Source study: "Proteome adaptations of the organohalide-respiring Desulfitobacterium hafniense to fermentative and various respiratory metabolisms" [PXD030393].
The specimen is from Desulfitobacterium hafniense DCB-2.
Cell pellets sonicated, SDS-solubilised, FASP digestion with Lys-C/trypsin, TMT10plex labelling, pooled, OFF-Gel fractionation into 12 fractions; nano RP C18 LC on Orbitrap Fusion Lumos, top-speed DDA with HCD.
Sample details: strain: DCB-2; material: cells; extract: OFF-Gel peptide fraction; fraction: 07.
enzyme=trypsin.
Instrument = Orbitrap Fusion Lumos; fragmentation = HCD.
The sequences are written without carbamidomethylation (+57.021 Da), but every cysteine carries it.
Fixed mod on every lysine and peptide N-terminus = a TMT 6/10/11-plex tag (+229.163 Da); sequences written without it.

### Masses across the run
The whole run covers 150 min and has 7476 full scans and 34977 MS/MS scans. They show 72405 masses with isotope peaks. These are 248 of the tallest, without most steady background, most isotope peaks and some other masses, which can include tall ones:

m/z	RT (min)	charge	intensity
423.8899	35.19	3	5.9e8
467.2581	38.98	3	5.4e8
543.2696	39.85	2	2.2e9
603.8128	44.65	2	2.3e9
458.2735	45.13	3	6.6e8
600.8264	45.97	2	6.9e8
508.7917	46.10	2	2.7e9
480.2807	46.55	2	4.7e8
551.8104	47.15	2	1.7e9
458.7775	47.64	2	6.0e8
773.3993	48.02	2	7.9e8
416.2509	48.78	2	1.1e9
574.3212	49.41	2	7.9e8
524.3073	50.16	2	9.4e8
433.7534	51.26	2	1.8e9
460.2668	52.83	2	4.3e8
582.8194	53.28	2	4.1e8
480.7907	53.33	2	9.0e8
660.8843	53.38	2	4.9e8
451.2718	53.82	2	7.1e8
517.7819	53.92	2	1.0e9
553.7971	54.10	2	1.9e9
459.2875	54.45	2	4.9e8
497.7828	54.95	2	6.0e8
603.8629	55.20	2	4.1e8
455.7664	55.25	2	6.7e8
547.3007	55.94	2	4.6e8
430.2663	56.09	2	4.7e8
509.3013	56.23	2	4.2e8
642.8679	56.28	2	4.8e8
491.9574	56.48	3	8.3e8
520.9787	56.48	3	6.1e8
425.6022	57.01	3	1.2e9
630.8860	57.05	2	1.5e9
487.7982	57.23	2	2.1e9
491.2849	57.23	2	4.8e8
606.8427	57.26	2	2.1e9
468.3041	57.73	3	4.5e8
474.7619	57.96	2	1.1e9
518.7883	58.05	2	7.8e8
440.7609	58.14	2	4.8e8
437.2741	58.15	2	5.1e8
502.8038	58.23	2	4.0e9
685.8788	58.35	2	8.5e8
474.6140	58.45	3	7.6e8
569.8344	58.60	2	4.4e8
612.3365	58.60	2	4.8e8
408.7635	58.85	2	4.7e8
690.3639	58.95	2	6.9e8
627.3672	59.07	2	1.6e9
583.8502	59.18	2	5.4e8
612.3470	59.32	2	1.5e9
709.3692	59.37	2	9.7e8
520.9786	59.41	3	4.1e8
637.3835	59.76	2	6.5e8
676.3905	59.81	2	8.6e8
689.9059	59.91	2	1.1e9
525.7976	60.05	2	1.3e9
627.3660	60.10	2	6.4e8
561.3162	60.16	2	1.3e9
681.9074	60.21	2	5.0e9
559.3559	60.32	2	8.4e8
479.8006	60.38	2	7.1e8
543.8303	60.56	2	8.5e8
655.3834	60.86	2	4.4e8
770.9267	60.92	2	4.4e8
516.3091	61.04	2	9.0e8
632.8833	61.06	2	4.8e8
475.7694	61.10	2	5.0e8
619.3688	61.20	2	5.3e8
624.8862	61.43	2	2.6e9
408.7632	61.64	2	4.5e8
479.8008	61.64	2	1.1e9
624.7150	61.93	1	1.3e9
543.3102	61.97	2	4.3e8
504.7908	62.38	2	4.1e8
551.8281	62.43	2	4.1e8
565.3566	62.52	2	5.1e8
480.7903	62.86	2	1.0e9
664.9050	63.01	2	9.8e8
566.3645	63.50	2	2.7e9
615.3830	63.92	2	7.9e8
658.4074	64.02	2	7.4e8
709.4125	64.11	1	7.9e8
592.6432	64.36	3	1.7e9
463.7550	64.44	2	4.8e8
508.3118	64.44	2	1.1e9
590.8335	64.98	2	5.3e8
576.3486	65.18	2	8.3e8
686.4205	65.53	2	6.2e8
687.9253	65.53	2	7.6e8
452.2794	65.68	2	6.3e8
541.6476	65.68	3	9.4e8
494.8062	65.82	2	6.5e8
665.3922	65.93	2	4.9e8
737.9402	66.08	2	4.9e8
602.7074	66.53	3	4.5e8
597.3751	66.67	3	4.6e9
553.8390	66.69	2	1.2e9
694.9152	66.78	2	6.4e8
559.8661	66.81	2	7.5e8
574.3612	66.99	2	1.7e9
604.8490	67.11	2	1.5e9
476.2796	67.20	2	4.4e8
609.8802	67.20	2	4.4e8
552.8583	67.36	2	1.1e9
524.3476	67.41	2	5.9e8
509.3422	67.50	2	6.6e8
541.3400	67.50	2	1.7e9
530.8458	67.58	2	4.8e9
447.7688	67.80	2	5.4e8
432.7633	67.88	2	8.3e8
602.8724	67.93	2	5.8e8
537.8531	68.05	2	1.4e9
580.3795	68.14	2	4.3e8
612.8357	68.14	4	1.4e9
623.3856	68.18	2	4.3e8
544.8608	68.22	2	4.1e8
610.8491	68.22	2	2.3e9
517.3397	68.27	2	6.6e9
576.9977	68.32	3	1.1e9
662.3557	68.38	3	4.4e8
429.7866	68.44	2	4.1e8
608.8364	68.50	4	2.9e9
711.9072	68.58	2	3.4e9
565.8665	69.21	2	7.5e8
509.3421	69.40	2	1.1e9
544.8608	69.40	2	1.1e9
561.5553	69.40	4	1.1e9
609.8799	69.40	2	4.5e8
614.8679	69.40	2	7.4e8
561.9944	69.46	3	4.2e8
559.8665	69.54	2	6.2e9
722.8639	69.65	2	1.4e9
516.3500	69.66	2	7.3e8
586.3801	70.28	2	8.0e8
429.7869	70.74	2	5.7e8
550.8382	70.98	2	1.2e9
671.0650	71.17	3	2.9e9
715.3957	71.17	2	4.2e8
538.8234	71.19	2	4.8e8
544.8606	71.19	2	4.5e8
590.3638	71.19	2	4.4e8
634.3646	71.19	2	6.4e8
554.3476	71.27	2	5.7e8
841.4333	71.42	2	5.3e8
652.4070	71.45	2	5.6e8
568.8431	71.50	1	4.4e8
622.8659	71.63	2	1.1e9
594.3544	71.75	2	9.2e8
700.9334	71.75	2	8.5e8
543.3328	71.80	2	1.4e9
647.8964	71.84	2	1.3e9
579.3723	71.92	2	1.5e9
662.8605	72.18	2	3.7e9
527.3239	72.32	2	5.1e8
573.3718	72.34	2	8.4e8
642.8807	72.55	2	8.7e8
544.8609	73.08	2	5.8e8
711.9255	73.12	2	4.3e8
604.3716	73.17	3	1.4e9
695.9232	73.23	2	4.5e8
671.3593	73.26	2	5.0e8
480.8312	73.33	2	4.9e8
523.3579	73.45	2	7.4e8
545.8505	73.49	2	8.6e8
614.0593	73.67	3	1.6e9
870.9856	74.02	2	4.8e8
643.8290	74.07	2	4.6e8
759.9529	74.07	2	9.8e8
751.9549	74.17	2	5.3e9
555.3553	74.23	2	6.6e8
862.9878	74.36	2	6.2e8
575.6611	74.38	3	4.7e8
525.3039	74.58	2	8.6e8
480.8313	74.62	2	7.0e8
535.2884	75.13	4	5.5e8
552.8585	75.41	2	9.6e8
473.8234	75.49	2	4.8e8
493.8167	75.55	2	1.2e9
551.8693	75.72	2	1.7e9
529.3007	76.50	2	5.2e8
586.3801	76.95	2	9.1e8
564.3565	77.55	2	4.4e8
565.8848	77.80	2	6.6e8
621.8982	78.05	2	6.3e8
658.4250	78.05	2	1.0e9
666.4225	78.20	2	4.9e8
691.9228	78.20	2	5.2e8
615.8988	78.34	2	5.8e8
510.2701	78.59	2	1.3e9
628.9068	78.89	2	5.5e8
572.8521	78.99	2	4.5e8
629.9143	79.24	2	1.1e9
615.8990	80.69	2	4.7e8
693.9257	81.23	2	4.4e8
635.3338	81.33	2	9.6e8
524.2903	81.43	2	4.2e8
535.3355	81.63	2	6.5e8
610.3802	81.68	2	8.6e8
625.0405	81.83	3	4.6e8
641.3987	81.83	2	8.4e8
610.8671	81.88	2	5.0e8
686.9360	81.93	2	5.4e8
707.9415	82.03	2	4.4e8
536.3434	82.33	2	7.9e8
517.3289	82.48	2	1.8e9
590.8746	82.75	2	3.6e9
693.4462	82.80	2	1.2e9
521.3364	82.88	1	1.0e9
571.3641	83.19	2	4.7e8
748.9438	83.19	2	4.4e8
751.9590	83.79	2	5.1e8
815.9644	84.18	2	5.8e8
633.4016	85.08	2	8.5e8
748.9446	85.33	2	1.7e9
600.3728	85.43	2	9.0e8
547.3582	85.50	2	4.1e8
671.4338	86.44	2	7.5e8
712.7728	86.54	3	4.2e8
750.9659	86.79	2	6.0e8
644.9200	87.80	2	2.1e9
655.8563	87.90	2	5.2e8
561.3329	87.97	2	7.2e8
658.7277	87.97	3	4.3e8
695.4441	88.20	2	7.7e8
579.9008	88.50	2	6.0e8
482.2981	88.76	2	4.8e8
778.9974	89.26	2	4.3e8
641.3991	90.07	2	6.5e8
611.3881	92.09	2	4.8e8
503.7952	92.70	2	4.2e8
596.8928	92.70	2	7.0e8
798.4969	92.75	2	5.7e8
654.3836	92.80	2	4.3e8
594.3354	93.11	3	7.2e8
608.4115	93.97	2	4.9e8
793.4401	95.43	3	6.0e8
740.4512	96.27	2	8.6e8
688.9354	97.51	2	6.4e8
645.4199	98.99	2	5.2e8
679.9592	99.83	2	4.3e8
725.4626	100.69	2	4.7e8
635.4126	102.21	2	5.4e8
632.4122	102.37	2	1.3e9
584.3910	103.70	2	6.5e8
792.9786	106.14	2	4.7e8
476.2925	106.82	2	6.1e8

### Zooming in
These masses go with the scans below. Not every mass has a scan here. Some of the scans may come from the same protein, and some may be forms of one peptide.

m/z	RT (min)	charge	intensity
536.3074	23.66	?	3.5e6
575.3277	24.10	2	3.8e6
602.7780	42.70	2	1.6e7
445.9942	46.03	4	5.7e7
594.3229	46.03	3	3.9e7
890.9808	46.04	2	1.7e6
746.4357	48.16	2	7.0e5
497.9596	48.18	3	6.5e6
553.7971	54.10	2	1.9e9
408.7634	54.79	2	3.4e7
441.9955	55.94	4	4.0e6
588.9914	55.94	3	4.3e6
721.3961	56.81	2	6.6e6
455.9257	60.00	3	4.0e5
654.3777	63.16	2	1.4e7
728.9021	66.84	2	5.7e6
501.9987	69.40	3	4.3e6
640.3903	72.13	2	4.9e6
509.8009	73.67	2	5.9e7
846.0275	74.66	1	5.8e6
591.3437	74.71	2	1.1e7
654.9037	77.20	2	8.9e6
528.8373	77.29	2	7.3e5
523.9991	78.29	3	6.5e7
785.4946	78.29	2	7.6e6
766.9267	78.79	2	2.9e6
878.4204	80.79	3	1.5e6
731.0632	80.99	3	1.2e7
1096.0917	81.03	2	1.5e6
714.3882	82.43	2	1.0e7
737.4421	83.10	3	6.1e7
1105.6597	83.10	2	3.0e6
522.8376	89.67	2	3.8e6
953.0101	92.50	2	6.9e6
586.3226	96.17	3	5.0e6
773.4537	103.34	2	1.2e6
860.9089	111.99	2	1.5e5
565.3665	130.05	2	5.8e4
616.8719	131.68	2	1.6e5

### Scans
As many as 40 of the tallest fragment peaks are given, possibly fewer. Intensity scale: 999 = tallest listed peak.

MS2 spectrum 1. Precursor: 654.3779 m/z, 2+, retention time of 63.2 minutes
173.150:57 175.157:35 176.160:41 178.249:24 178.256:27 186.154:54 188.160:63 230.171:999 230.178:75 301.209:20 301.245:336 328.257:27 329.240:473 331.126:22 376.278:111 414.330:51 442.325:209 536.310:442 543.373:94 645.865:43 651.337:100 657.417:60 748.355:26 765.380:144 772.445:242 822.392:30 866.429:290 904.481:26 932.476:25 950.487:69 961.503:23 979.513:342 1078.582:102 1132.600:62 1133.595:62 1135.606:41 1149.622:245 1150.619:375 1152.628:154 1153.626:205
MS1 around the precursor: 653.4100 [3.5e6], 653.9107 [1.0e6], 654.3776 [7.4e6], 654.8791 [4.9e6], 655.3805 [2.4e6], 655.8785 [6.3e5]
Peak annotations:
230.17: intact tag
329.24: b1
536.31: y2
979.51: y6
301.25: a1
866.43: y5
772.45: b5
442.33: b2
765.38: y4
376.28: y1
651.34: y3
543.37: b3
657.42: b4
414.33: a2
645.87: parent-NH3(2+)
904.48: a6
748.36: y4-NH3
932.48: b6
961.50: y6-H2O
331.13: int. TND
Best match: VITNDCK [near certain, 99%]
Source protein: Methylenetetrahydrofolate reductase (Dhaf_0077, B8FY41)

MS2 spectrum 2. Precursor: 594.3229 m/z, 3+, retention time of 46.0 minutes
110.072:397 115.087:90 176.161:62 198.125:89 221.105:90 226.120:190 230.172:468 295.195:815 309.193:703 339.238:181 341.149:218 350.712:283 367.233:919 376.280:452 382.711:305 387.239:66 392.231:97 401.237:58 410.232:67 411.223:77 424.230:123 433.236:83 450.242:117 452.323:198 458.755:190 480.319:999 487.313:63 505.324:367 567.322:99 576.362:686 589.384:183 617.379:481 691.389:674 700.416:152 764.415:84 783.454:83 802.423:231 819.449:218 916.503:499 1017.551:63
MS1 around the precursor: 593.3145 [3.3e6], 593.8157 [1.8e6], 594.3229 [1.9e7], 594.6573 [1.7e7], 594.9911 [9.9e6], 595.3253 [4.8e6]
Peak annotations:
480.32: b2
367.23: b1
309.19: b3(2+)
576.36: y3
691.39: y4
916.50: y6
617.38: b3
230.17: intact tag
376.28: y1
110.07: H immonium
505.32: y2
382.71: b4(2+)
802.42: y5-NH3
819.45: y5
341.15: int. PQD
452.32: a2
226.12: int. PQ
458.76: y6(2+)
589.38: a3
339.24: a1
700.42: b4-CH4SO
424.23: b5-H2O(2+)
450.24: y6-NH3(2+)
198.13: int. PQ-CO
764.42: b4
433.24: b5(2+)
410.23: y5(2+)
1017.55: y7
487.31: y2-H2O
Best match: HIHM(+15.99)TPQDAEK [near certain, 99%]
Source protein: Phosphate propanoyltransferase (Dhaf_4034, B8FT28)

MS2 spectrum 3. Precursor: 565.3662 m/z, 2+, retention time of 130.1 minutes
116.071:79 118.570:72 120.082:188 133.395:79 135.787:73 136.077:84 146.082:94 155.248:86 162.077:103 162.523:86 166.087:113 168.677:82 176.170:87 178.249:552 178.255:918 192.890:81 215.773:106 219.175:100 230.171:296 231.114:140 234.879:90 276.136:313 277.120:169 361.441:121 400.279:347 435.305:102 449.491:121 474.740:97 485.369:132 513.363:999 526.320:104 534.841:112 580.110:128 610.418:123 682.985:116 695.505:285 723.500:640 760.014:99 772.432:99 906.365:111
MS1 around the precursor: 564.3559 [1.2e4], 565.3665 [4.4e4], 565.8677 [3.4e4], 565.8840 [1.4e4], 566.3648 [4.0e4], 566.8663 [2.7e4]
Peak annotations:
513.36: b3
723.50: b5
400.28: b2
276.14: y2-H2O
230.17: intact tag
695.51: a5
120.08: F immonium
277.12: y2-NH3
485.37: a3
610.42: b4
166.09: y1
Best match: LGIPLIQF [near certain, 98%]
Source protein: ATP:corrinoid adenosyltransferase BtuR/CobO/CobP (Dhaf_1307, B8G245)

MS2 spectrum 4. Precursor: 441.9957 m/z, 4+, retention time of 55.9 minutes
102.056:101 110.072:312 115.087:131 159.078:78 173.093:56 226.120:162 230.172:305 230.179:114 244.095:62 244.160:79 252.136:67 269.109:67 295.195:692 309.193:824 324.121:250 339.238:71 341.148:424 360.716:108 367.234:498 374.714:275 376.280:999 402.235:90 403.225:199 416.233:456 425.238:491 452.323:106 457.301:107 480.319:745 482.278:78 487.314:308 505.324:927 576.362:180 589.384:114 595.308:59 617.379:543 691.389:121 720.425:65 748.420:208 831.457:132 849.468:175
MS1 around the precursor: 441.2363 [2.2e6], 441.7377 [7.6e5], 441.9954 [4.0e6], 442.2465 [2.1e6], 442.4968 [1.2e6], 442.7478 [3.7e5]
Compared with scan 2, the neutral mass is about 15.99 Da lighter. Shared peaks include scan 2's b1, b2, b3, b3(2+), y1, y2, y3 and y4. Moved by the same mass, divided by the ion's charge: that scan's b4 to 748.42, b4(2+) to 374.71, b5(2+) to 425.24.
Peak annotations:
376.28: y1
505.32: y2
309.19: b3(2+)
480.32: b2
617.38: b3
367.23: b1
425.24: b5(2+)
416.23: b5-H2O(2+)
341.15: int. PQD
110.07: H immonium
487.31: y2-H2O
230.17: intact tag
374.71: b4(2+)
748.42: b4
576.36: y3
849.47: b5
226.12: int. PQ
831.46: b5-H2O
691.39: y4
589.38: a3
452.32: a2
102.06: E immonium
244.16: y2-H2O(2+)
339.24: a1
269.11: int. HM
720.43: a4
244.10: int. QD
595.31: b8(2+)
Best match: HIHMTPQDAEK [near certain, 99%]
Source protein: Phosphate propanoyltransferase (Dhaf_4034, B8FT28)

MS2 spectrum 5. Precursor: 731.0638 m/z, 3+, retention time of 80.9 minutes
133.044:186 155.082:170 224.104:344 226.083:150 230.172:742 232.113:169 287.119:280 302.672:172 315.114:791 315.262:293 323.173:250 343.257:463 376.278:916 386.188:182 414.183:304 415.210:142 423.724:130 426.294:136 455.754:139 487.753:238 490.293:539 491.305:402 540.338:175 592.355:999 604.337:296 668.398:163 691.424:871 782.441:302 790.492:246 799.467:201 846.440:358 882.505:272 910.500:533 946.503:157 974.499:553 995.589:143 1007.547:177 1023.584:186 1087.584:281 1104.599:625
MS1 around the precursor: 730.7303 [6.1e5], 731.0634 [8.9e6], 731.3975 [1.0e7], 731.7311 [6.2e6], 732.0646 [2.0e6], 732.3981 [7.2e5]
Peak annotations:
592.36: y3
376.28: y1
691.42: y4
315.11: int. PGC
230.17: intact tag
1104.60: y8
974.50: b6
490.29: b2
910.50: b6-CH4SO
343.26: b1
491.31: y2
846.44: b5
414.18: int. PGCV
782.44: b5-CH4SO
604.34: b3
315.26: a1
1087.58: b7
790.49: y5
1023.58: b7-CH4SO
133.04: C(cam) immonium
1007.55: y7
540.34: b3-CH4SO
155.08: int. PG
668.40: b4-CH4SO
946.50: a6
426.29: b2-CH4SO
Best match: IM(+15.99)NQNQLPGCVVTDK [near certain, 99%]
Source protein: Methylenetetrahydrofolate reductase (Dhaf_0077, B8FY41)

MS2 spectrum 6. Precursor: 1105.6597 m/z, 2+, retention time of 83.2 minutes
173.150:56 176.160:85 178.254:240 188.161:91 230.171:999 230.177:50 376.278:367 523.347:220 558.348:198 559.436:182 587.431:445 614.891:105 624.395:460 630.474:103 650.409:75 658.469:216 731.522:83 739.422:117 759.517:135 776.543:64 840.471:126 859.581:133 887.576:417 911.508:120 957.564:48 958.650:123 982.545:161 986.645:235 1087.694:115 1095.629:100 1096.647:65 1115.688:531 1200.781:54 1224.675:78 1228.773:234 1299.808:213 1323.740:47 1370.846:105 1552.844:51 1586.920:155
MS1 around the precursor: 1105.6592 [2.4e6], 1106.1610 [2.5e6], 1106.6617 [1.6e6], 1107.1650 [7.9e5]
Peak annotations:
230.17: intact tag
1115.69: b6
624.40: y3
587.43: b1
887.58: b4
376.28: y1
986.65: b5
1228.77: b7
523.35: y2
658.47: b2
1299.81: b8
559.44: a1
982.55: y7
1586.92: b11
759.52: b3
859.58: a4
840.47: y5
958.65: a5
911.51: y6
739.42: y4
1087.69: a6
1370.85: b9
614.89: b7(2+)
630.47: a2
1095.63: y8
731.52: a3
1224.68: y9
650.41: b8(2+)
1096.65: parent-H2O(2+)
1200.78: a7
1552.84: y12
1323.74: y10
Best match: KATQVELAATDTFK [near certain, 99%]
Source protein: Phosphate propanoyltransferase (Dhaf_4034, B8FT28)

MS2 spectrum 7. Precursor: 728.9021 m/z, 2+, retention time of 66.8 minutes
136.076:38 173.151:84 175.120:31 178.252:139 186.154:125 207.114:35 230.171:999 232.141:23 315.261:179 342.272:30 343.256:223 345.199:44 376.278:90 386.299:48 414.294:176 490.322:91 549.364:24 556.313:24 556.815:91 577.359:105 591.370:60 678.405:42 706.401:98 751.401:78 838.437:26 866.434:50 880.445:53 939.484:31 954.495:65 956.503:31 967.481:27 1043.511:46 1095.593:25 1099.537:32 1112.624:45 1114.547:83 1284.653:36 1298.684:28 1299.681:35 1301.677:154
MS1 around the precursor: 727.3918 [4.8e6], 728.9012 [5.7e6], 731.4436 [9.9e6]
Peak annotations:
230.17: intact tag
343.26: b1
315.26: a1
414.29: b2
577.36: b3
706.40: b4
490.32: y2
376.28: y1
1114.55: y7
751.40: y4
591.37: y3
880.45: y5
866.43: b5
386.30: a2
1043.51: y6
678.41: a4
136.08: Y immonium
939.48: a6
967.48: b6
838.44: a5
549.36: a3
Best match: IAYECTNK [near certain, 99%]
Source protein: Probable membrane transporter protein (Dhaf_3156, B8G1C6)

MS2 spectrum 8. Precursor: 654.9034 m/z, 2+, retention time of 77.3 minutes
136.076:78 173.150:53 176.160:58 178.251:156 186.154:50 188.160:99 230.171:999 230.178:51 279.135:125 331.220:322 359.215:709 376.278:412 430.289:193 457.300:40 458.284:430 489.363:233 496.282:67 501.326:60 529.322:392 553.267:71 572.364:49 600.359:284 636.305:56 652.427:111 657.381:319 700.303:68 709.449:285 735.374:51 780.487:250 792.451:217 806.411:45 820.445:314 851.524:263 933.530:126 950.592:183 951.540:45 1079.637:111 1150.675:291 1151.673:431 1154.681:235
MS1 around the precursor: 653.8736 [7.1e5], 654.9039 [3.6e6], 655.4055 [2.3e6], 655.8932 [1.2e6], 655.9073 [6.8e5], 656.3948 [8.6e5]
Peak annotations:
230.17: intact tag
359.22: b1
458.28: b2
376.28: y1
529.32: b3
331.22: a1
657.38: b5
820.45: b6
709.45: y4
600.36: b4
851.52: y6
780.49: y5
489.36: y2
792.45: a6
430.29: a2
950.59: y7
933.53: b7
652.43: y3
136.08: Y immonium
501.33: a3
572.36: a4
Best match: EVAAGYLK [near certain, 99%]
Source protein: Hydrogenase expression/formation protein HypD (Dhaf_3634, B8FQW4)

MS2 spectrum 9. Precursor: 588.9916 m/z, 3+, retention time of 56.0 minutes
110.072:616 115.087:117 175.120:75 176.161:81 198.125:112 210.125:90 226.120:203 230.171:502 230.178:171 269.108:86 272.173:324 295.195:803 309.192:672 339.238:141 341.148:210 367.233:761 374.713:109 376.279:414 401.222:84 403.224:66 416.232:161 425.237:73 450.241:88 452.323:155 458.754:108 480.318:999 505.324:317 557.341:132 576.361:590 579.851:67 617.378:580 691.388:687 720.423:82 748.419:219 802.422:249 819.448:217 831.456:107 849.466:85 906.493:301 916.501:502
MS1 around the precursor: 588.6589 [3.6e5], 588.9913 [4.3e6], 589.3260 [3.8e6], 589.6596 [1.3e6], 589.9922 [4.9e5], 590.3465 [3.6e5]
Same neutral mass as scan 4, at another charge and at about the same time. Recurring here: that scan's b4, b4(2+), b5, b5(2+), y1, y2, y3 and y4.
Peak annotations:
480.32: b2
367.23: b1
691.39: y4
309.19: b3(2+)
110.07: H immonium
576.36: y3
617.38: b3
230.17: intact tag
916.50: y6
376.28: y1
505.32: y2
802.42: y5-NH3
748.42: b4
819.45: y5
341.15: int. PQD
226.12: int. PQ
416.23: b5-H2O(2+)
452.32: a2
339.24: a1
198.13: int. PQ-CO
374.71: b4(2+)
458.75: y6(2+)
831.46: b5-H2O
450.24: y6-NH3(2+)
269.11: int. HM
849.47: b5
401.22: y5-H2O(2+)
720.42: a4
425.24: b5(2+)
Best match: HIHMTPQDAEK [near certain, 99%]
Source protein: Phosphate propanoyltransferase (Dhaf_4034, B8FT28)

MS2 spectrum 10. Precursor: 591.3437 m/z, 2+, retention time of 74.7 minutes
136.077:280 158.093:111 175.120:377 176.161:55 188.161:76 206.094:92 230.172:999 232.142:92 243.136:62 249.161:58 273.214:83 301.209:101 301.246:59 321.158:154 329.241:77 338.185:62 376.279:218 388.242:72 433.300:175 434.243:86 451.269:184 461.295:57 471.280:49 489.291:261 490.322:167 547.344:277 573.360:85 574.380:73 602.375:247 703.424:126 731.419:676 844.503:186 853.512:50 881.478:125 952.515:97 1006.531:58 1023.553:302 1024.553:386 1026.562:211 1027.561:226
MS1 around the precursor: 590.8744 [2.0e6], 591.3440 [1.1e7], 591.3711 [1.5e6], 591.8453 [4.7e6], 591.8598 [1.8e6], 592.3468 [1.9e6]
Peak annotations:
230.17: intact tag
731.42: b5
175.12: y1
136.08: Y immonium
489.29: b3
602.38: b4
844.50: b6
451.27: y3
321.16: y2-NH3
703.42: a5
881.48: y7
158.09: y1-NH3
301.21: b1
434.24: y3-NH3
273.21: a1
574.38: a4
388.24: b2
243.14: int. LE
338.19: y2
461.30: a3
471.28: b3-H2O
Best match: ASTLELYR [near certain, 99%]
Source protein: Binding-protein-dependent transport systems inner membrane component (Dhaf_2658, B8FW72)

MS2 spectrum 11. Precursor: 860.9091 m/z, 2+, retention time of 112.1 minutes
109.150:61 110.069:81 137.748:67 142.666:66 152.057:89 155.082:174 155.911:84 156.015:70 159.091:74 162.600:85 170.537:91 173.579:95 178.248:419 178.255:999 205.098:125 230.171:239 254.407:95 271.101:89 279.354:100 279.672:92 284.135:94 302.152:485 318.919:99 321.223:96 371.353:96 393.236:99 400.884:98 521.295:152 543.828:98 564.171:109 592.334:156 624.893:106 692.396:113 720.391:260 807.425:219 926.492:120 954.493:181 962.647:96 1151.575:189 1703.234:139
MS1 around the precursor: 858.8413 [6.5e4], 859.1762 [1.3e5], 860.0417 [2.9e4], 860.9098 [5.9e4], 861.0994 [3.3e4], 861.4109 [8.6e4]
Peak annotations:
302.15: y2
720.39: b4
230.17: intact tag
807.43: b5
1151.58: b8-CH4SO
954.49: b6
592.33: b3
521.30: b2
205.10: y1
692.40: a4
393.24: b1
159.09: W immonium
Best match: YQAQSFM(+15.99)NFGPW [near certain, 99%]
Source protein: Transcriptional regulator, MarR family (Dhaf_0324, B8G0X2)

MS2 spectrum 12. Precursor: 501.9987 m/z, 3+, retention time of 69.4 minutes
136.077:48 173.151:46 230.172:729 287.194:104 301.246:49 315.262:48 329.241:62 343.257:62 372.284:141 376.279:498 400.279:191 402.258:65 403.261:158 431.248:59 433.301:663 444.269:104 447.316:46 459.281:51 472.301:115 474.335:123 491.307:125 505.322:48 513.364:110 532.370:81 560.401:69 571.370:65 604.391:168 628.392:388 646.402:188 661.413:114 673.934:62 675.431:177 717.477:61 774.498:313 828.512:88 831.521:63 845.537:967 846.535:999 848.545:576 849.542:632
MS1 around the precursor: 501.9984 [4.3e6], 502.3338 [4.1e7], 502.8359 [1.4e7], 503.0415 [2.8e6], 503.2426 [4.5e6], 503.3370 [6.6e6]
Peak annotations:
230.17: intact tag
376.28: y1
604.39: y3
828.51: y5-H2O
Best match: AKIEEVK [toss-up, 60%]

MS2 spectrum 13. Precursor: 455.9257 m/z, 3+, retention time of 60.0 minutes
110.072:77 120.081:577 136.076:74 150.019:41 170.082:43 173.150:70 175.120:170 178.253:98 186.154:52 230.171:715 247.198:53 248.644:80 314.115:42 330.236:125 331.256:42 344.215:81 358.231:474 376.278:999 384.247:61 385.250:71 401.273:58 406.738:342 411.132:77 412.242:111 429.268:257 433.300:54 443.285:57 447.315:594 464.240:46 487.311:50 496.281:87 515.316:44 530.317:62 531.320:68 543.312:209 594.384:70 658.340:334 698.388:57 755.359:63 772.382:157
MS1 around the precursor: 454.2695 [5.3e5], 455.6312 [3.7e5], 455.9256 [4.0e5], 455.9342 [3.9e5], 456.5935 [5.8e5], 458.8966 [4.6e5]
Peak annotations:
376.28: y1
230.17: intact tag
447.32: y2
120.08: F immonium
358.23: b1
658.34: b4
429.27: b2
543.31: b3
772.38: b5
330.24: a1
412.24: b2-NH3
594.38: y3
755.36: b5-NH3
401.27: a2
515.32: a3
Best match: QANDNFAK [near certain, 99%]
Source protein: Probable membrane transporter protein (Dhaf_3156, B8G1C6)

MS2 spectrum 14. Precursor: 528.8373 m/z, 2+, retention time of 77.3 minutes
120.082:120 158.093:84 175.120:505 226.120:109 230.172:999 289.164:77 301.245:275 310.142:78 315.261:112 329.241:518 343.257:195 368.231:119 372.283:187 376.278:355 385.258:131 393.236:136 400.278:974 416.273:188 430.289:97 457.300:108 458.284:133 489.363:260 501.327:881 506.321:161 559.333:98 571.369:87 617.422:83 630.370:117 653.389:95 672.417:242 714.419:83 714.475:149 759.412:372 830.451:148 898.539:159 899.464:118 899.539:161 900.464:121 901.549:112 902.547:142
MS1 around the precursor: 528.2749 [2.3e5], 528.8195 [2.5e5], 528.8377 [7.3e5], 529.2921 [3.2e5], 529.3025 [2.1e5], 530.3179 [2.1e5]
Peak annotations: none
Best match: no reliable match

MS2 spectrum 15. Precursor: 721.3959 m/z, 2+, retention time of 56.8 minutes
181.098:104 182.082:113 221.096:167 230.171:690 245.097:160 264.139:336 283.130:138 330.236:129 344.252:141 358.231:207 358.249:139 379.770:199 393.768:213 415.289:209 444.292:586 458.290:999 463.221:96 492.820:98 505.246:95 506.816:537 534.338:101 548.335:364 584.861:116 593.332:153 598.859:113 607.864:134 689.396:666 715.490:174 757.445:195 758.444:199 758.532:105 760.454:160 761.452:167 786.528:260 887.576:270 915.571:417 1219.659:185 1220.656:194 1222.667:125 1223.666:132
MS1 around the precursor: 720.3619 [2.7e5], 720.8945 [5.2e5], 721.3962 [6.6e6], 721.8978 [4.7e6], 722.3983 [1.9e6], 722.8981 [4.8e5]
Peak annotations:
458.29: b4(2+)
230.17: intact tag
689.40: parent-CH4SO(2+)
506.82: b5(2+)
915.57: b4
887.58: a4
786.53: b3
358.23: b1
715.49: b2
283.13: y2
330.24: a1
182.08: y1
758.53: a3
463.22: y4-CH4SO
Best match: QKAEPM(+15.99)TY [near certain, 98%]
Source protein: Flavin reductase domain protein FMN-binding (Dhaf_2394, B8FTI9)

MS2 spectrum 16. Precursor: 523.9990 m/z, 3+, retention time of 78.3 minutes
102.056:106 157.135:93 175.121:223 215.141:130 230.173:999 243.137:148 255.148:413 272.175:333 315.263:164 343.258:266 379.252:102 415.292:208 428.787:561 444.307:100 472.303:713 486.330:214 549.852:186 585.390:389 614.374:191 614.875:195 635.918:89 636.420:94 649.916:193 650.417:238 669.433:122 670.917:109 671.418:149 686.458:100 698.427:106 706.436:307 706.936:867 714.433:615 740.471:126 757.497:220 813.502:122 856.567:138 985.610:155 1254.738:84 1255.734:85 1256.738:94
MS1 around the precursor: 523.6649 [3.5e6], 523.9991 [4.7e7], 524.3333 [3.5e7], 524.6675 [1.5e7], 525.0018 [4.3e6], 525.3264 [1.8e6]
Peak annotations:
230.17: intact tag
472.30: b2
714.43: b4
428.79: y6(2+)
255.15: y2-NH3
585.39: b3
272.18: y2
343.26: b1
650.42: b8(2+) 13C
175.12: y1
757.50: y5
486.33: int. AGK
415.29: int. GK
614.88: y9(2+) 13C
649.92: b8(2+)
614.37: y9(2+)
549.85: y8(2+)
315.26: a1
985.61: y7
243.14: int. EI
856.57: y6
215.14: int. EI-CO
740.47: y5-NH3
669.43: y4-NH3
813.50: b5
102.06: E immonium
379.25: y5(2+)
686.46: y4
444.31: a2
Best match: LEIEVAGKPR [near certain, 99%]
Source protein: Methionine--tRNA ligase (metG, B8FY31)

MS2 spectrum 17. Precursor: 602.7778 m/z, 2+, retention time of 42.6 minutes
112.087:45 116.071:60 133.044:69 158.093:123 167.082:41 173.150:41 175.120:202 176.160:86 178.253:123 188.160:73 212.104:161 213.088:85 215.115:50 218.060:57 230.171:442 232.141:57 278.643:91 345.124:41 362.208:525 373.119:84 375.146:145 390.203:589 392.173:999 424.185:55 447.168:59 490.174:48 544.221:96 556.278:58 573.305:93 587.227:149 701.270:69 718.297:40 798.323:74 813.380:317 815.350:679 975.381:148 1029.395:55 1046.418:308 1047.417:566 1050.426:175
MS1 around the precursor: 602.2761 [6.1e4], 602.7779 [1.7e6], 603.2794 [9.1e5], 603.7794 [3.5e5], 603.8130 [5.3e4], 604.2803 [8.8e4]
Peak annotations:
392.17: y3
815.35: y7
390.20: b1
362.21: a1
230.17: intact tag
813.38: b5
175.12: y1
212.10: int. PN
587.23: y5-NH3
375.15: y3-NH3
158.09: y1-NH3
573.31: a3
213.09: int. PD
373.12: int. PDC
798.32: y7-NH3
701.27: y6-NH3
133.04: C(cam) immonium
218.06: int. CG
232.14: y2
424.19: int. PNPD
215.12: y2-NH3
490.17: y4-NH3
112.09: R-NH3 immonium
718.30: y6
Best match: CPNPDCGR [near certain, 99%]
Source protein: Methionine--tRNA ligase (metG, B8FY31)

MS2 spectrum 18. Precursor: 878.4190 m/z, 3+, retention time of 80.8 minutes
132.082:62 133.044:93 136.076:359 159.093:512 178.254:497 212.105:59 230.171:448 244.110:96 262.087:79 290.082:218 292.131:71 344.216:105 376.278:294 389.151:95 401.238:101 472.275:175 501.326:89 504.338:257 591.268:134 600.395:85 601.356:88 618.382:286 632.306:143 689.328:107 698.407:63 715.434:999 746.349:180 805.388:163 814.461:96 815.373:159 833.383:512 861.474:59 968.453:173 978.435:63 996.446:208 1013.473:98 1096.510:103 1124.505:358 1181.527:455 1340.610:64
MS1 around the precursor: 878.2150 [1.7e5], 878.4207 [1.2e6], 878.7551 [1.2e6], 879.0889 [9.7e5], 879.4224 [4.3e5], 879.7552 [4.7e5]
Peak annotations:
715.43: y4
159.09: W immonium
833.38: b7
1181.53: b10
230.17: intact tag
136.08: Y immonium
1124.51: b9
376.28: y1
618.38: y3
504.34: y2
290.08: int. CE
996.45: b8
746.35: b6
472.28: b3
968.45: a8
805.39: a7
815.37: b7-H2O
632.31: b4
689.33: b5
344.22: b1
1096.51: a9
401.24: b2
244.11: int. GW
389.15: int. CEV
133.04: C(cam) immonium
601.36: y3-NH3
262.09: int. CE-CO
292.13: int. YQ
978.44: b8-H2O
698.41: y4-NH3
861.47: y5-NH3
212.11: int. PN
Best match: NGACGGSYQGWCEVYPNQK [near certain, 99%]
Source protein: Methylenetetrahydrofolate reductase (Dhaf_0077, B8FY41)

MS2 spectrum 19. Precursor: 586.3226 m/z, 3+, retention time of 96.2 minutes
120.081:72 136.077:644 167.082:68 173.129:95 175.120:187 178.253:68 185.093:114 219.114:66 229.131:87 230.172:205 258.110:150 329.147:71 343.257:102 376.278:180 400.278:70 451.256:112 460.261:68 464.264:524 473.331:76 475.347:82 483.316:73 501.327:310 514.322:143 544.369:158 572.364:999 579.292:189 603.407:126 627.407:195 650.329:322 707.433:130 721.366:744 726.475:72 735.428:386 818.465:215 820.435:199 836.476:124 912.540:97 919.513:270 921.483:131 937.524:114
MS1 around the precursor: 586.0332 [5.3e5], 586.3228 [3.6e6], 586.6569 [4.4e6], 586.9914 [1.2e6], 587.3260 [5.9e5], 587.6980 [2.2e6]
Peak annotations:
572.36: b4
721.37: y7
136.08: Y immonium
464.26: y4
735.43: b5
650.33: y6
501.33: b3
919.51: b7-H2O
818.47: b6-H2O
230.17: intact tag
820.44: y8
579.29: y5
175.12: y1
544.37: a4
258.11: int. AAD
921.48: y9
707.43: a5
836.48: b6
937.52: b7
343.26: b1
229.13: y2-NH3
473.33: a3
483.32: b3-H2O
120.08: F immonium
329.15: int. AADA
400.28: b2
219.11: int. AF
Best match: IGTAYTTVAADAFAR [near certain, 99%]
Source protein: Methionine--tRNA ligase (metG, B8FY31)

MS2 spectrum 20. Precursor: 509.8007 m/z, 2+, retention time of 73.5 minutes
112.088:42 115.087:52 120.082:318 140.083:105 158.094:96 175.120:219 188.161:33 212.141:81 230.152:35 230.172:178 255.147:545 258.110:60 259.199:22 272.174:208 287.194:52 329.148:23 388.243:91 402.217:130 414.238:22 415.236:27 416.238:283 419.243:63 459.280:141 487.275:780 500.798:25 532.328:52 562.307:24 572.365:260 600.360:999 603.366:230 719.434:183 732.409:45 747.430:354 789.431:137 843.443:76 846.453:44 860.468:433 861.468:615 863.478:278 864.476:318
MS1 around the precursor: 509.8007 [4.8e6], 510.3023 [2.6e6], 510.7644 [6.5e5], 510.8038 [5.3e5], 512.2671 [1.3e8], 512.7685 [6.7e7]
Peak annotations:
600.36: b4
487.28: b3
255.15: y2-NH3
747.43: b5
120.08: F immonium
416.24: b2
572.37: a4
603.37: y5
175.12: y1
272.17: y2
719.43: a5
230.17: intact tag
459.28: a3
402.22: y3-NH3
158.09: y1-NH3
388.24: a2
419.24: y3
287.19: b1
532.33: y4
732.41: y6
112.09: R-NH3 immonium
500.80: parent-H2O(2+)
259.20: a1
Best match: GEALFPR [near certain, 99%]
Source protein: Methionine--tRNA ligase (metG, B8FY31)

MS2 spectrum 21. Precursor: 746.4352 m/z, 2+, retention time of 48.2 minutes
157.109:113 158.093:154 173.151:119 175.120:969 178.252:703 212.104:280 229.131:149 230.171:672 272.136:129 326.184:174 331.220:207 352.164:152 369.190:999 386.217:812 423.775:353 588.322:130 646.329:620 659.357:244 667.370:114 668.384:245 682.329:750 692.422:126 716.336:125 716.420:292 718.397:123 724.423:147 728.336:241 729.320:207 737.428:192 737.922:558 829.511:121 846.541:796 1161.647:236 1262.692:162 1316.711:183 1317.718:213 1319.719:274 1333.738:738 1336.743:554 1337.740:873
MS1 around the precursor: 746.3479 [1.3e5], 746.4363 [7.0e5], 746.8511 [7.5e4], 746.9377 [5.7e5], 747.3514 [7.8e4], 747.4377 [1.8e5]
Peak annotations:
175.12: y1
846.54: y6
230.17: intact tag
646.33: b4
737.92: parent-NH3(2+)
423.78: y6(2+)
659.36: int. EDKG
1161.65: y9
331.22: b1
737.43: parent-H2O(2+)
158.09: y1-NH3
229.13: y2-NH3
829.51: y6-NH3
157.11: y1-H2O
Best match: TAEDKGVSAR [very likely, 90%]
Source protein: Methylenetetrahydrofolate reductase (Dhaf_0077, B8FY41)

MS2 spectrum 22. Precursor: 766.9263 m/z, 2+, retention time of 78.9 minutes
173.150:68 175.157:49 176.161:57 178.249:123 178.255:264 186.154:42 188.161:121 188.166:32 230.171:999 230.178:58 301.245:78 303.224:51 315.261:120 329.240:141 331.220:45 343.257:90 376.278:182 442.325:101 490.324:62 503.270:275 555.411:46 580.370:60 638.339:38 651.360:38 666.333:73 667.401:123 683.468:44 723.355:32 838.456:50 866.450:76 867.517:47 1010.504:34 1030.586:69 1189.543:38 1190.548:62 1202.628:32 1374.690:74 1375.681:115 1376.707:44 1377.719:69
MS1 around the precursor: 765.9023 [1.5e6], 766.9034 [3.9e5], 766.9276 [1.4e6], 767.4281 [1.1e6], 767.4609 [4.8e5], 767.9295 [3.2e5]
Peak annotations:
230.17: intact tag
503.27: b3
376.28: y1
667.40: y4
866.45: b6
666.33: b4
1030.59: y7
580.37: y3
303.22: a1
838.46: a6
867.52: y6
331.22: b1
638.34: a4
1010.50: b8
1202.63: y9
Best match: TGDYTVSGFK [near certain, 99%]
Source protein: Methylenetetrahydrofolate reductase (Dhaf_0077, B8FY41)

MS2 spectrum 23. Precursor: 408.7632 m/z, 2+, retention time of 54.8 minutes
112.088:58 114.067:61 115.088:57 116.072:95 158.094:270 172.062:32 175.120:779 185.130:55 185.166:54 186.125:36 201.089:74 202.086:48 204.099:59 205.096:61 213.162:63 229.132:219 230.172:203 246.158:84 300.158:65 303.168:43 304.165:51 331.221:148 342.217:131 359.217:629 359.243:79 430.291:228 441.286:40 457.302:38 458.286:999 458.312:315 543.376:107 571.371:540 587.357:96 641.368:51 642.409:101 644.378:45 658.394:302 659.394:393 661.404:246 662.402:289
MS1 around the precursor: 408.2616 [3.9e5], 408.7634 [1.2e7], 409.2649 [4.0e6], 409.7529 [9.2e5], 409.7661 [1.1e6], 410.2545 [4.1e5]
Peak annotations: none
Best match: unassigned

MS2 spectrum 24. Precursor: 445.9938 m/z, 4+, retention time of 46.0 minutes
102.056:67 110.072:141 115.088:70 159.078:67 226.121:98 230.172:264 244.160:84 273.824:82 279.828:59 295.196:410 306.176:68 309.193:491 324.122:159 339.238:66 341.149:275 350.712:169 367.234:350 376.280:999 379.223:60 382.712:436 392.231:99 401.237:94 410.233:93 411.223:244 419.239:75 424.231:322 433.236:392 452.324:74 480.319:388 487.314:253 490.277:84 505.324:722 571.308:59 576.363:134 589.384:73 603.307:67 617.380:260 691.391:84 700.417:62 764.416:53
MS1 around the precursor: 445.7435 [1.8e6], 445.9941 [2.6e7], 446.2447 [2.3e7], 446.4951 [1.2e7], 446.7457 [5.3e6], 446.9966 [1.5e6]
The same neutral mass as scan 2, at another charge and at about the same time. The peaks in common include that scan's b4, b4(2+), b5(2+), y1, y2, y3, y4 and y5(2+).
Peak annotations:
376.28: y1
505.32: y2
309.19: b3(2+)
382.71: b4(2+)
433.24: b5(2+)
480.32: b2
367.23: b1
424.23: b5-H2O(2+)
341.15: int. PQD
230.17: intact tag
617.38: b3
487.31: y2-H2O
110.07: H immonium
576.36: y3
226.12: int. PQ
410.23: y5(2+)
244.16: y2-H2O(2+)
691.39: y4
452.32: a2
589.38: a3
603.31: b8(2+)
102.06: E immonium
339.24: a1
700.42: b4-CH4SO
764.42: b4
Best match: HIHM(+15.99)TPQDAEK [near certain, 99%]
Source protein: Phosphate propanoyltransferase (Dhaf_4034, B8FT28)

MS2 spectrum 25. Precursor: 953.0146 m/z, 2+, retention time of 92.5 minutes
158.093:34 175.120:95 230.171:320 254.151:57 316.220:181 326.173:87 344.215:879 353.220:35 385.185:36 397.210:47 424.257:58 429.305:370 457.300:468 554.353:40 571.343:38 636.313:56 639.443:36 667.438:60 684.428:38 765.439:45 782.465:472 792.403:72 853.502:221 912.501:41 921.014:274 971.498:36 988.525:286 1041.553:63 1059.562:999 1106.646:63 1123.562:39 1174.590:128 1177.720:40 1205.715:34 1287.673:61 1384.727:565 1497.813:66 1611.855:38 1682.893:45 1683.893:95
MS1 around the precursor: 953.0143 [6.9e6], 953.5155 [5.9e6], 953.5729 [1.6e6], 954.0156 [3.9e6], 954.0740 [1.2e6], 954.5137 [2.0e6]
Peak annotations:
1059.56: y11-CH4SO
344.22: b1
1384.73: y14-CH4SO
782.47: b5
457.30: b2
429.31: a2
230.17: intact tag
988.53: y10-CH4SO
921.01: parent-CH4SO(2+)
853.50: b6
316.22: a1
1174.59: y12-CH4SO
175.12: y1
326.17: int. PLD
792.40: y8-CH4SO
1497.81: y15-CH4SO
1106.65: b9
1287.67: y13-CH4SO
667.44: b4
424.26: int. PVGVA
254.15: int. PVG
636.31: y6-CH4SO
397.21: int. PLDA
765.44: b5-NH3
554.35: b3
1177.72: a10
1123.56: y11
639.44: a4
353.22: int. PVGV
158.09: y1-NH3
1205.72: b10
Best match: NLPLDAPVGVAYSGM(+15.99)R [near certain, 99%]
Source protein: Methylenetetrahydrofolate reductase (Dhaf_0077, B8FY41)

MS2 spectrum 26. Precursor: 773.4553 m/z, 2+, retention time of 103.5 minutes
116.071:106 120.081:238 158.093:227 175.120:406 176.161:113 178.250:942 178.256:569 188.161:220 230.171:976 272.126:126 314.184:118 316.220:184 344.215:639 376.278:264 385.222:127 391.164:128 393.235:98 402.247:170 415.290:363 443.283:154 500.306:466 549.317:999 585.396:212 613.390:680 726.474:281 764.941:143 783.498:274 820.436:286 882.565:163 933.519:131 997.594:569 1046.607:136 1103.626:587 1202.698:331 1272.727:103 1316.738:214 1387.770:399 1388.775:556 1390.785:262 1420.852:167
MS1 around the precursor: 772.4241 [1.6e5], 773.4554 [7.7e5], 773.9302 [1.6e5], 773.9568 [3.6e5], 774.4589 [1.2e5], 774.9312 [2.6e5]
Peak annotations:
549.32: y5
230.17: intact tag
613.39: b4
344.22: b1
1103.63: y11
997.59: b8
500.31: b3
175.12: y1
415.29: a2
1202.70: y12
820.44: y8
726.47: b5
783.50: b6
120.08: F immonium
158.09: y1-NH3
585.40: a4
316.22: a1
402.25: y4
882.57: b7
443.28: b2
764.94: parent-NH3(2+)
1046.61: y10
933.52: y9
391.16: int. DFAG
385.22: y4-NH3
272.13: int. GVD
314.18: y3-NH3
1272.73: b11
Best match: NVGLIGVDFAGVR [near certain, 99%]
Source protein: Cyclase family protein (Dhaf_0509, B8FU27)

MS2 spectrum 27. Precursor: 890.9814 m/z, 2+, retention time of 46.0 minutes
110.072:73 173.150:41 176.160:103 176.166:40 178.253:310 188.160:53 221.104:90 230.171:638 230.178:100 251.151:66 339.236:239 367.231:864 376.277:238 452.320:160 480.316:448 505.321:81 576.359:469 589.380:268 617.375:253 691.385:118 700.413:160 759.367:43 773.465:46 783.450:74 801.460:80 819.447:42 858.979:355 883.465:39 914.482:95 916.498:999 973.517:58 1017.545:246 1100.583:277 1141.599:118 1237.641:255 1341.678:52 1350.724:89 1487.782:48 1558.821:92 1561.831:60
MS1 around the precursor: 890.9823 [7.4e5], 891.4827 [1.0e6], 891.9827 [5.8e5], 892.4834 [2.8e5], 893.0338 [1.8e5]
Same neutral mass as scan 2, at another charge and at about the same time. Shared peaks include scan 2's b3, y1, y2, y3, y4, y5, y6 and y7.
Peak annotations:
916.50: y6
367.23: b1
230.17: intact tag
576.36: y3
480.32: b2
858.98: parent-CH4SO(2+)
1100.58: y8-CH4SO
589.38: a3
1237.64: y9-CH4SO
617.38: b3
1017.55: y7
339.24: a1
376.28: y1
452.32: a2
700.41: b4-CH4SO
691.39: y4
1141.60: b8-CH4SO
1350.72: y10-CH4SO
505.32: y2
801.46: b5-CH4SO
110.07: H immonium
251.15: int. IH
1341.68: b10-CH4SO
819.45: y5
Best match: HIHM(+15.99)TPQDAEK [near certain, 99%]
Source protein: Phosphate propanoyltransferase (Dhaf_4034, B8FT28)

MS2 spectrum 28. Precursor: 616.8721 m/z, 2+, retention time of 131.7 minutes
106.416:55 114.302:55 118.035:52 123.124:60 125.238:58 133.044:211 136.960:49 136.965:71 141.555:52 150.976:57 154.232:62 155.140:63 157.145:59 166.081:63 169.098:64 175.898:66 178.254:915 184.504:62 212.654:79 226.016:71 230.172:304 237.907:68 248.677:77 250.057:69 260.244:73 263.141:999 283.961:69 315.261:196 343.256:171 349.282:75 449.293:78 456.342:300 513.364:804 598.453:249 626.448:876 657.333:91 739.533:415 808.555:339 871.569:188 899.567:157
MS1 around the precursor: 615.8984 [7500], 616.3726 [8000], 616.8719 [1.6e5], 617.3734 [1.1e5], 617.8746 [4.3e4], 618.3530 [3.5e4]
Peak annotations:
263.14: y2
626.45: b4
513.36: b3
739.53: b5
230.17: intact tag
456.34: b2
598.45: a4
133.04: C(cam) immonium
315.26: a1
871.57: a6
343.26: b1
899.57: b6
169.10: int. AP
Best match: ILGILCAPF [near certain, 99%]
Source protein: Methionine--tRNA ligase (metG, B8FY31)

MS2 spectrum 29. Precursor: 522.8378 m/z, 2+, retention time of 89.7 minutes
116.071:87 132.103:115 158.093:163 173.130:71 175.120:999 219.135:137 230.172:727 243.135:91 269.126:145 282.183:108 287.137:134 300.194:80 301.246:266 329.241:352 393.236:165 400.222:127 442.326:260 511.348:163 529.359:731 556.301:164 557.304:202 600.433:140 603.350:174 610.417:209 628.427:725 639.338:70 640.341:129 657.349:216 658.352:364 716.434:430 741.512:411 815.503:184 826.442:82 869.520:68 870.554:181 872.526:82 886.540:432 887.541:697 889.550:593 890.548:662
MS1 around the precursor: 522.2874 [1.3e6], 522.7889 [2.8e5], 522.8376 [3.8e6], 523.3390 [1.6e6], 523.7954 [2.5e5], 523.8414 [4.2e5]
Peak annotations:
175.12: y1
529.36: b3
230.17: intact tag
628.43: b4
716.43: y6
741.51: b5
329.24: b1
301.25: a1
442.33: b2
610.42: b4-H2O
870.55: b6
603.35: y5
158.09: y1-NH3
511.35: b3-H2O
600.43: a4
287.14: y2-NH3
400.22: y3-NH3
282.18: int. LSV-H2O
243.14: int. LE
300.19: int. LSV
Best match: VLSVLER [near certain, 99%]
Source protein: REase associating with pPIWI RE domain-containing protein (Dhaf_0645, B8FVS4)

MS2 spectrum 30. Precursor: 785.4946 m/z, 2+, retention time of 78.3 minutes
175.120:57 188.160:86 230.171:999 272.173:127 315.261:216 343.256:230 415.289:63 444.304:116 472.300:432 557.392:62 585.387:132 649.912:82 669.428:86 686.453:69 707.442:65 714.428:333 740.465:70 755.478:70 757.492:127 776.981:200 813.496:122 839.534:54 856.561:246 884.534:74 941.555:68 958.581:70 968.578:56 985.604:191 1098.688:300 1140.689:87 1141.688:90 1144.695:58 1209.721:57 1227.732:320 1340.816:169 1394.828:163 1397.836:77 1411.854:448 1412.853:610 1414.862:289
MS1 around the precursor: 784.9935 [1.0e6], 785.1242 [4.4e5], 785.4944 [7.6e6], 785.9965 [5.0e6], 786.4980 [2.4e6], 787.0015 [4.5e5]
The same neutral mass as scan 16, at another charge and at about the same time. The peaks in common include scan 16's b5, b8(2+), y1, y2, y4, y5, y6 and y7.
Peak annotations:
230.17: intact tag
472.30: b2
714.43: b4
1227.73: y9
1098.69: y8
856.56: y6
343.26: b1
315.26: a1
776.98: parent-NH3(2+)
985.60: y7
585.39: b3
272.17: y2
757.49: y5
813.50: b5
444.30: a2
669.43: y4-NH3
649.91: b8(2+)
884.53: b6
740.47: y5-NH3
686.45: y4
941.56: b7
415.29: int. GK
557.39: a3
175.12: y1
1209.72: y9-H2O
968.58: y7-NH3
839.53: y6-NH3
Best match: LEIEVAGKPR [near certain, 99%]
Source protein: Methionine--tRNA ligase (metG, B8FY31)

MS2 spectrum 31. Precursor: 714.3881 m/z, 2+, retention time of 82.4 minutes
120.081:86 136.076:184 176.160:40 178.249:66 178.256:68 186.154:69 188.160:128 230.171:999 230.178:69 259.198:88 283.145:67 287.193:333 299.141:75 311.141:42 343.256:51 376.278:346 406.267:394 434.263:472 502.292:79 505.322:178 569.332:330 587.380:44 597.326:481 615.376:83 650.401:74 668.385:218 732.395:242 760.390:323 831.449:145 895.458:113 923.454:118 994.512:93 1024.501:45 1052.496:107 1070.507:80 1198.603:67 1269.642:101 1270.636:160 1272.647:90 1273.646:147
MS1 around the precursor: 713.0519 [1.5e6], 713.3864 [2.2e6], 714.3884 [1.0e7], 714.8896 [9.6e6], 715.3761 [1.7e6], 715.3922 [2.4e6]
Peak annotations:
230.17: intact tag
597.33: b3
434.26: b2
406.27: a2
376.28: y1
287.19: b1
569.33: a3
760.39: b4
732.40: a4
668.39: y3
136.08: Y immonium
505.32: y2
831.45: y4
923.45: b5
895.46: a5
1052.50: b6
994.51: y5
259.20: a1
120.08: F immonium
283.15: int. FY-CO
1024.50: a6
311.14: int. FY
Best match: GFYYYEK [near certain, 99%]
Source protein: Methylenetetrahydrofolate reductase (Dhaf_0077, B8FY41)

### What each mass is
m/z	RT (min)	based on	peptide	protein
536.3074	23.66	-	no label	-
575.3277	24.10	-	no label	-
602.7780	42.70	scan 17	CPNPDCGR	metG
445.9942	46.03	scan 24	HIHM(+15.99)TPQDAEK	Phosphate propanoyltransferase (B8FT28)
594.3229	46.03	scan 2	HIHM(+15.99)TPQDAEK	Phosphate propanoyltransferase (B8FT28)
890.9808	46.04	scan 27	HIHM(+15.99)TPQDAEK	Phosphate propanoyltransferase (B8FT28)
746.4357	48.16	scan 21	TAEDKGVSAR	Methylenetetrahydrofolate reductase (B8FY41)
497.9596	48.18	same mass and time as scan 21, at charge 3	TAEDKGVSAR	Methylenetetrahydrofolate reductase (B8FY41)
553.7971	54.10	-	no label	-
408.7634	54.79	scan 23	no label	-
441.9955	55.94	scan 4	HIHMTPQDAEK	Phosphate propanoyltransferase (B8FT28)
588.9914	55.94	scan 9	HIHMTPQDAEK	Phosphate propanoyltransferase (B8FT28)
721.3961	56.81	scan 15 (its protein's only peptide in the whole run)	QKAEPM(+15.99)TY	Flavin reductase domain protein FMN-binding (B8FTI9) (rests on one peptide)
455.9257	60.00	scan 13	QANDNFAK	Probable membrane transporter protein (B8G1C6)
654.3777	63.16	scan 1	VITNDCK	Methylenetetrahydrofolate reductase (B8FY41)
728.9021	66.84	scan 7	IAYECTNK	Probable membrane transporter protein (B8G1C6)
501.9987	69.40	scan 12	AKIEEVK (uncertain)	-
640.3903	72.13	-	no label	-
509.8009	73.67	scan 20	GEALFPR	metG
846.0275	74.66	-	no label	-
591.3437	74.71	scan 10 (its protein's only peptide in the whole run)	ASTLELYR	Binding-protein-dependent transport systems inner membrane component (B8FW72) (rests on one peptide)
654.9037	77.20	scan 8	EVAAGYLK	Hydrogenase expression/formation protein HypD (B8FQW4)
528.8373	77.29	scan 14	no label	-
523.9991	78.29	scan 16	LEIEVAGKPR	metG
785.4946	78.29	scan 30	LEIEVAGKPR	metG
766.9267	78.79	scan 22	TGDYTVSGFK	Methylenetetrahydrofolate reductase (B8FY41)
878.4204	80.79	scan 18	NGACGGSYQGWCEVYPNQK	Methylenetetrahydrofolate reductase (B8FY41)
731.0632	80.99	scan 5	IM(+15.99)NQNQLPGCVVTDK	Methylenetetrahydrofolate reductase (B8FY41)
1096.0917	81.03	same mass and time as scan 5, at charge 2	IM(+15.99)NQNQLPGCVVTDK	Methylenetetrahydrofolate reductase (B8FY41)
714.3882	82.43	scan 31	GFYYYEK	Methylenetetrahydrofolate reductase (B8FY41)
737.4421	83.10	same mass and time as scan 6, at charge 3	KATQVELAATDTFK	Phosphate propanoyltransferase (B8FT28)
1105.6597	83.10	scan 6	KATQVELAATDTFK	Phosphate propanoyltransferase (B8FT28)
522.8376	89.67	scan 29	VLSVLER	REase associating with pPIWI RE domain-containing protein (B8FVS4)
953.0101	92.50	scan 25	NLPLDAPVGVAYSGM(+15.99)R	Methylenetetrahydrofolate reductase (B8FY41)
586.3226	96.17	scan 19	IGTAYTTVAADAFAR	metG
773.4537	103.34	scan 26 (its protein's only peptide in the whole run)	NVGLIGVDFAGVR	Cyclase family protein (B8FU27) (rests on one peptide)
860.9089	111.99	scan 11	YQAQSFM(+15.99)NFGPW	Transcriptional regulator, MarR family (B8G0X2)
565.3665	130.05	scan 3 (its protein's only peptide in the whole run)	LGIPLIQF	ATP:corrinoid adenosyltransferase BtuR/CobO/CobP (B8G245) (rests on one peptide)
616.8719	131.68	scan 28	ILGILCAPF	metG

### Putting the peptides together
- Scans 1, 5, 18, 21, 22, 25 and 31: 7 peptides of Methylenetetrahydrofolate reductase (Dhaf_0077, B8FY41). These scans cover residues 112-121, 237-251, 261-270, 329-335, 351-366, 404-410 and 435-453 of its 523 residues.
- Scans 2, 4, 6, 9, 24 and 27: 2 peptides of Phosphate propanoyltransferase (Dhaf_4034, B8FT28). These scans cover residues 70-83 and 123-133 of its 192 residues.
- Scans 7 and 13: 2 peptides of Probable membrane transporter protein (Dhaf_3156, B8G1C6). These scans cover residues 126-133 and 143-150 of its 312 residues.
- Scans 16, 17, 19, 20, 28 and 30: 5 peptides of Methionine--tRNA ligase (metG, B8FY31). These scans cover residues 18-32, 142-149, 452-460, 499-505 and 573-582 of its 647 residues.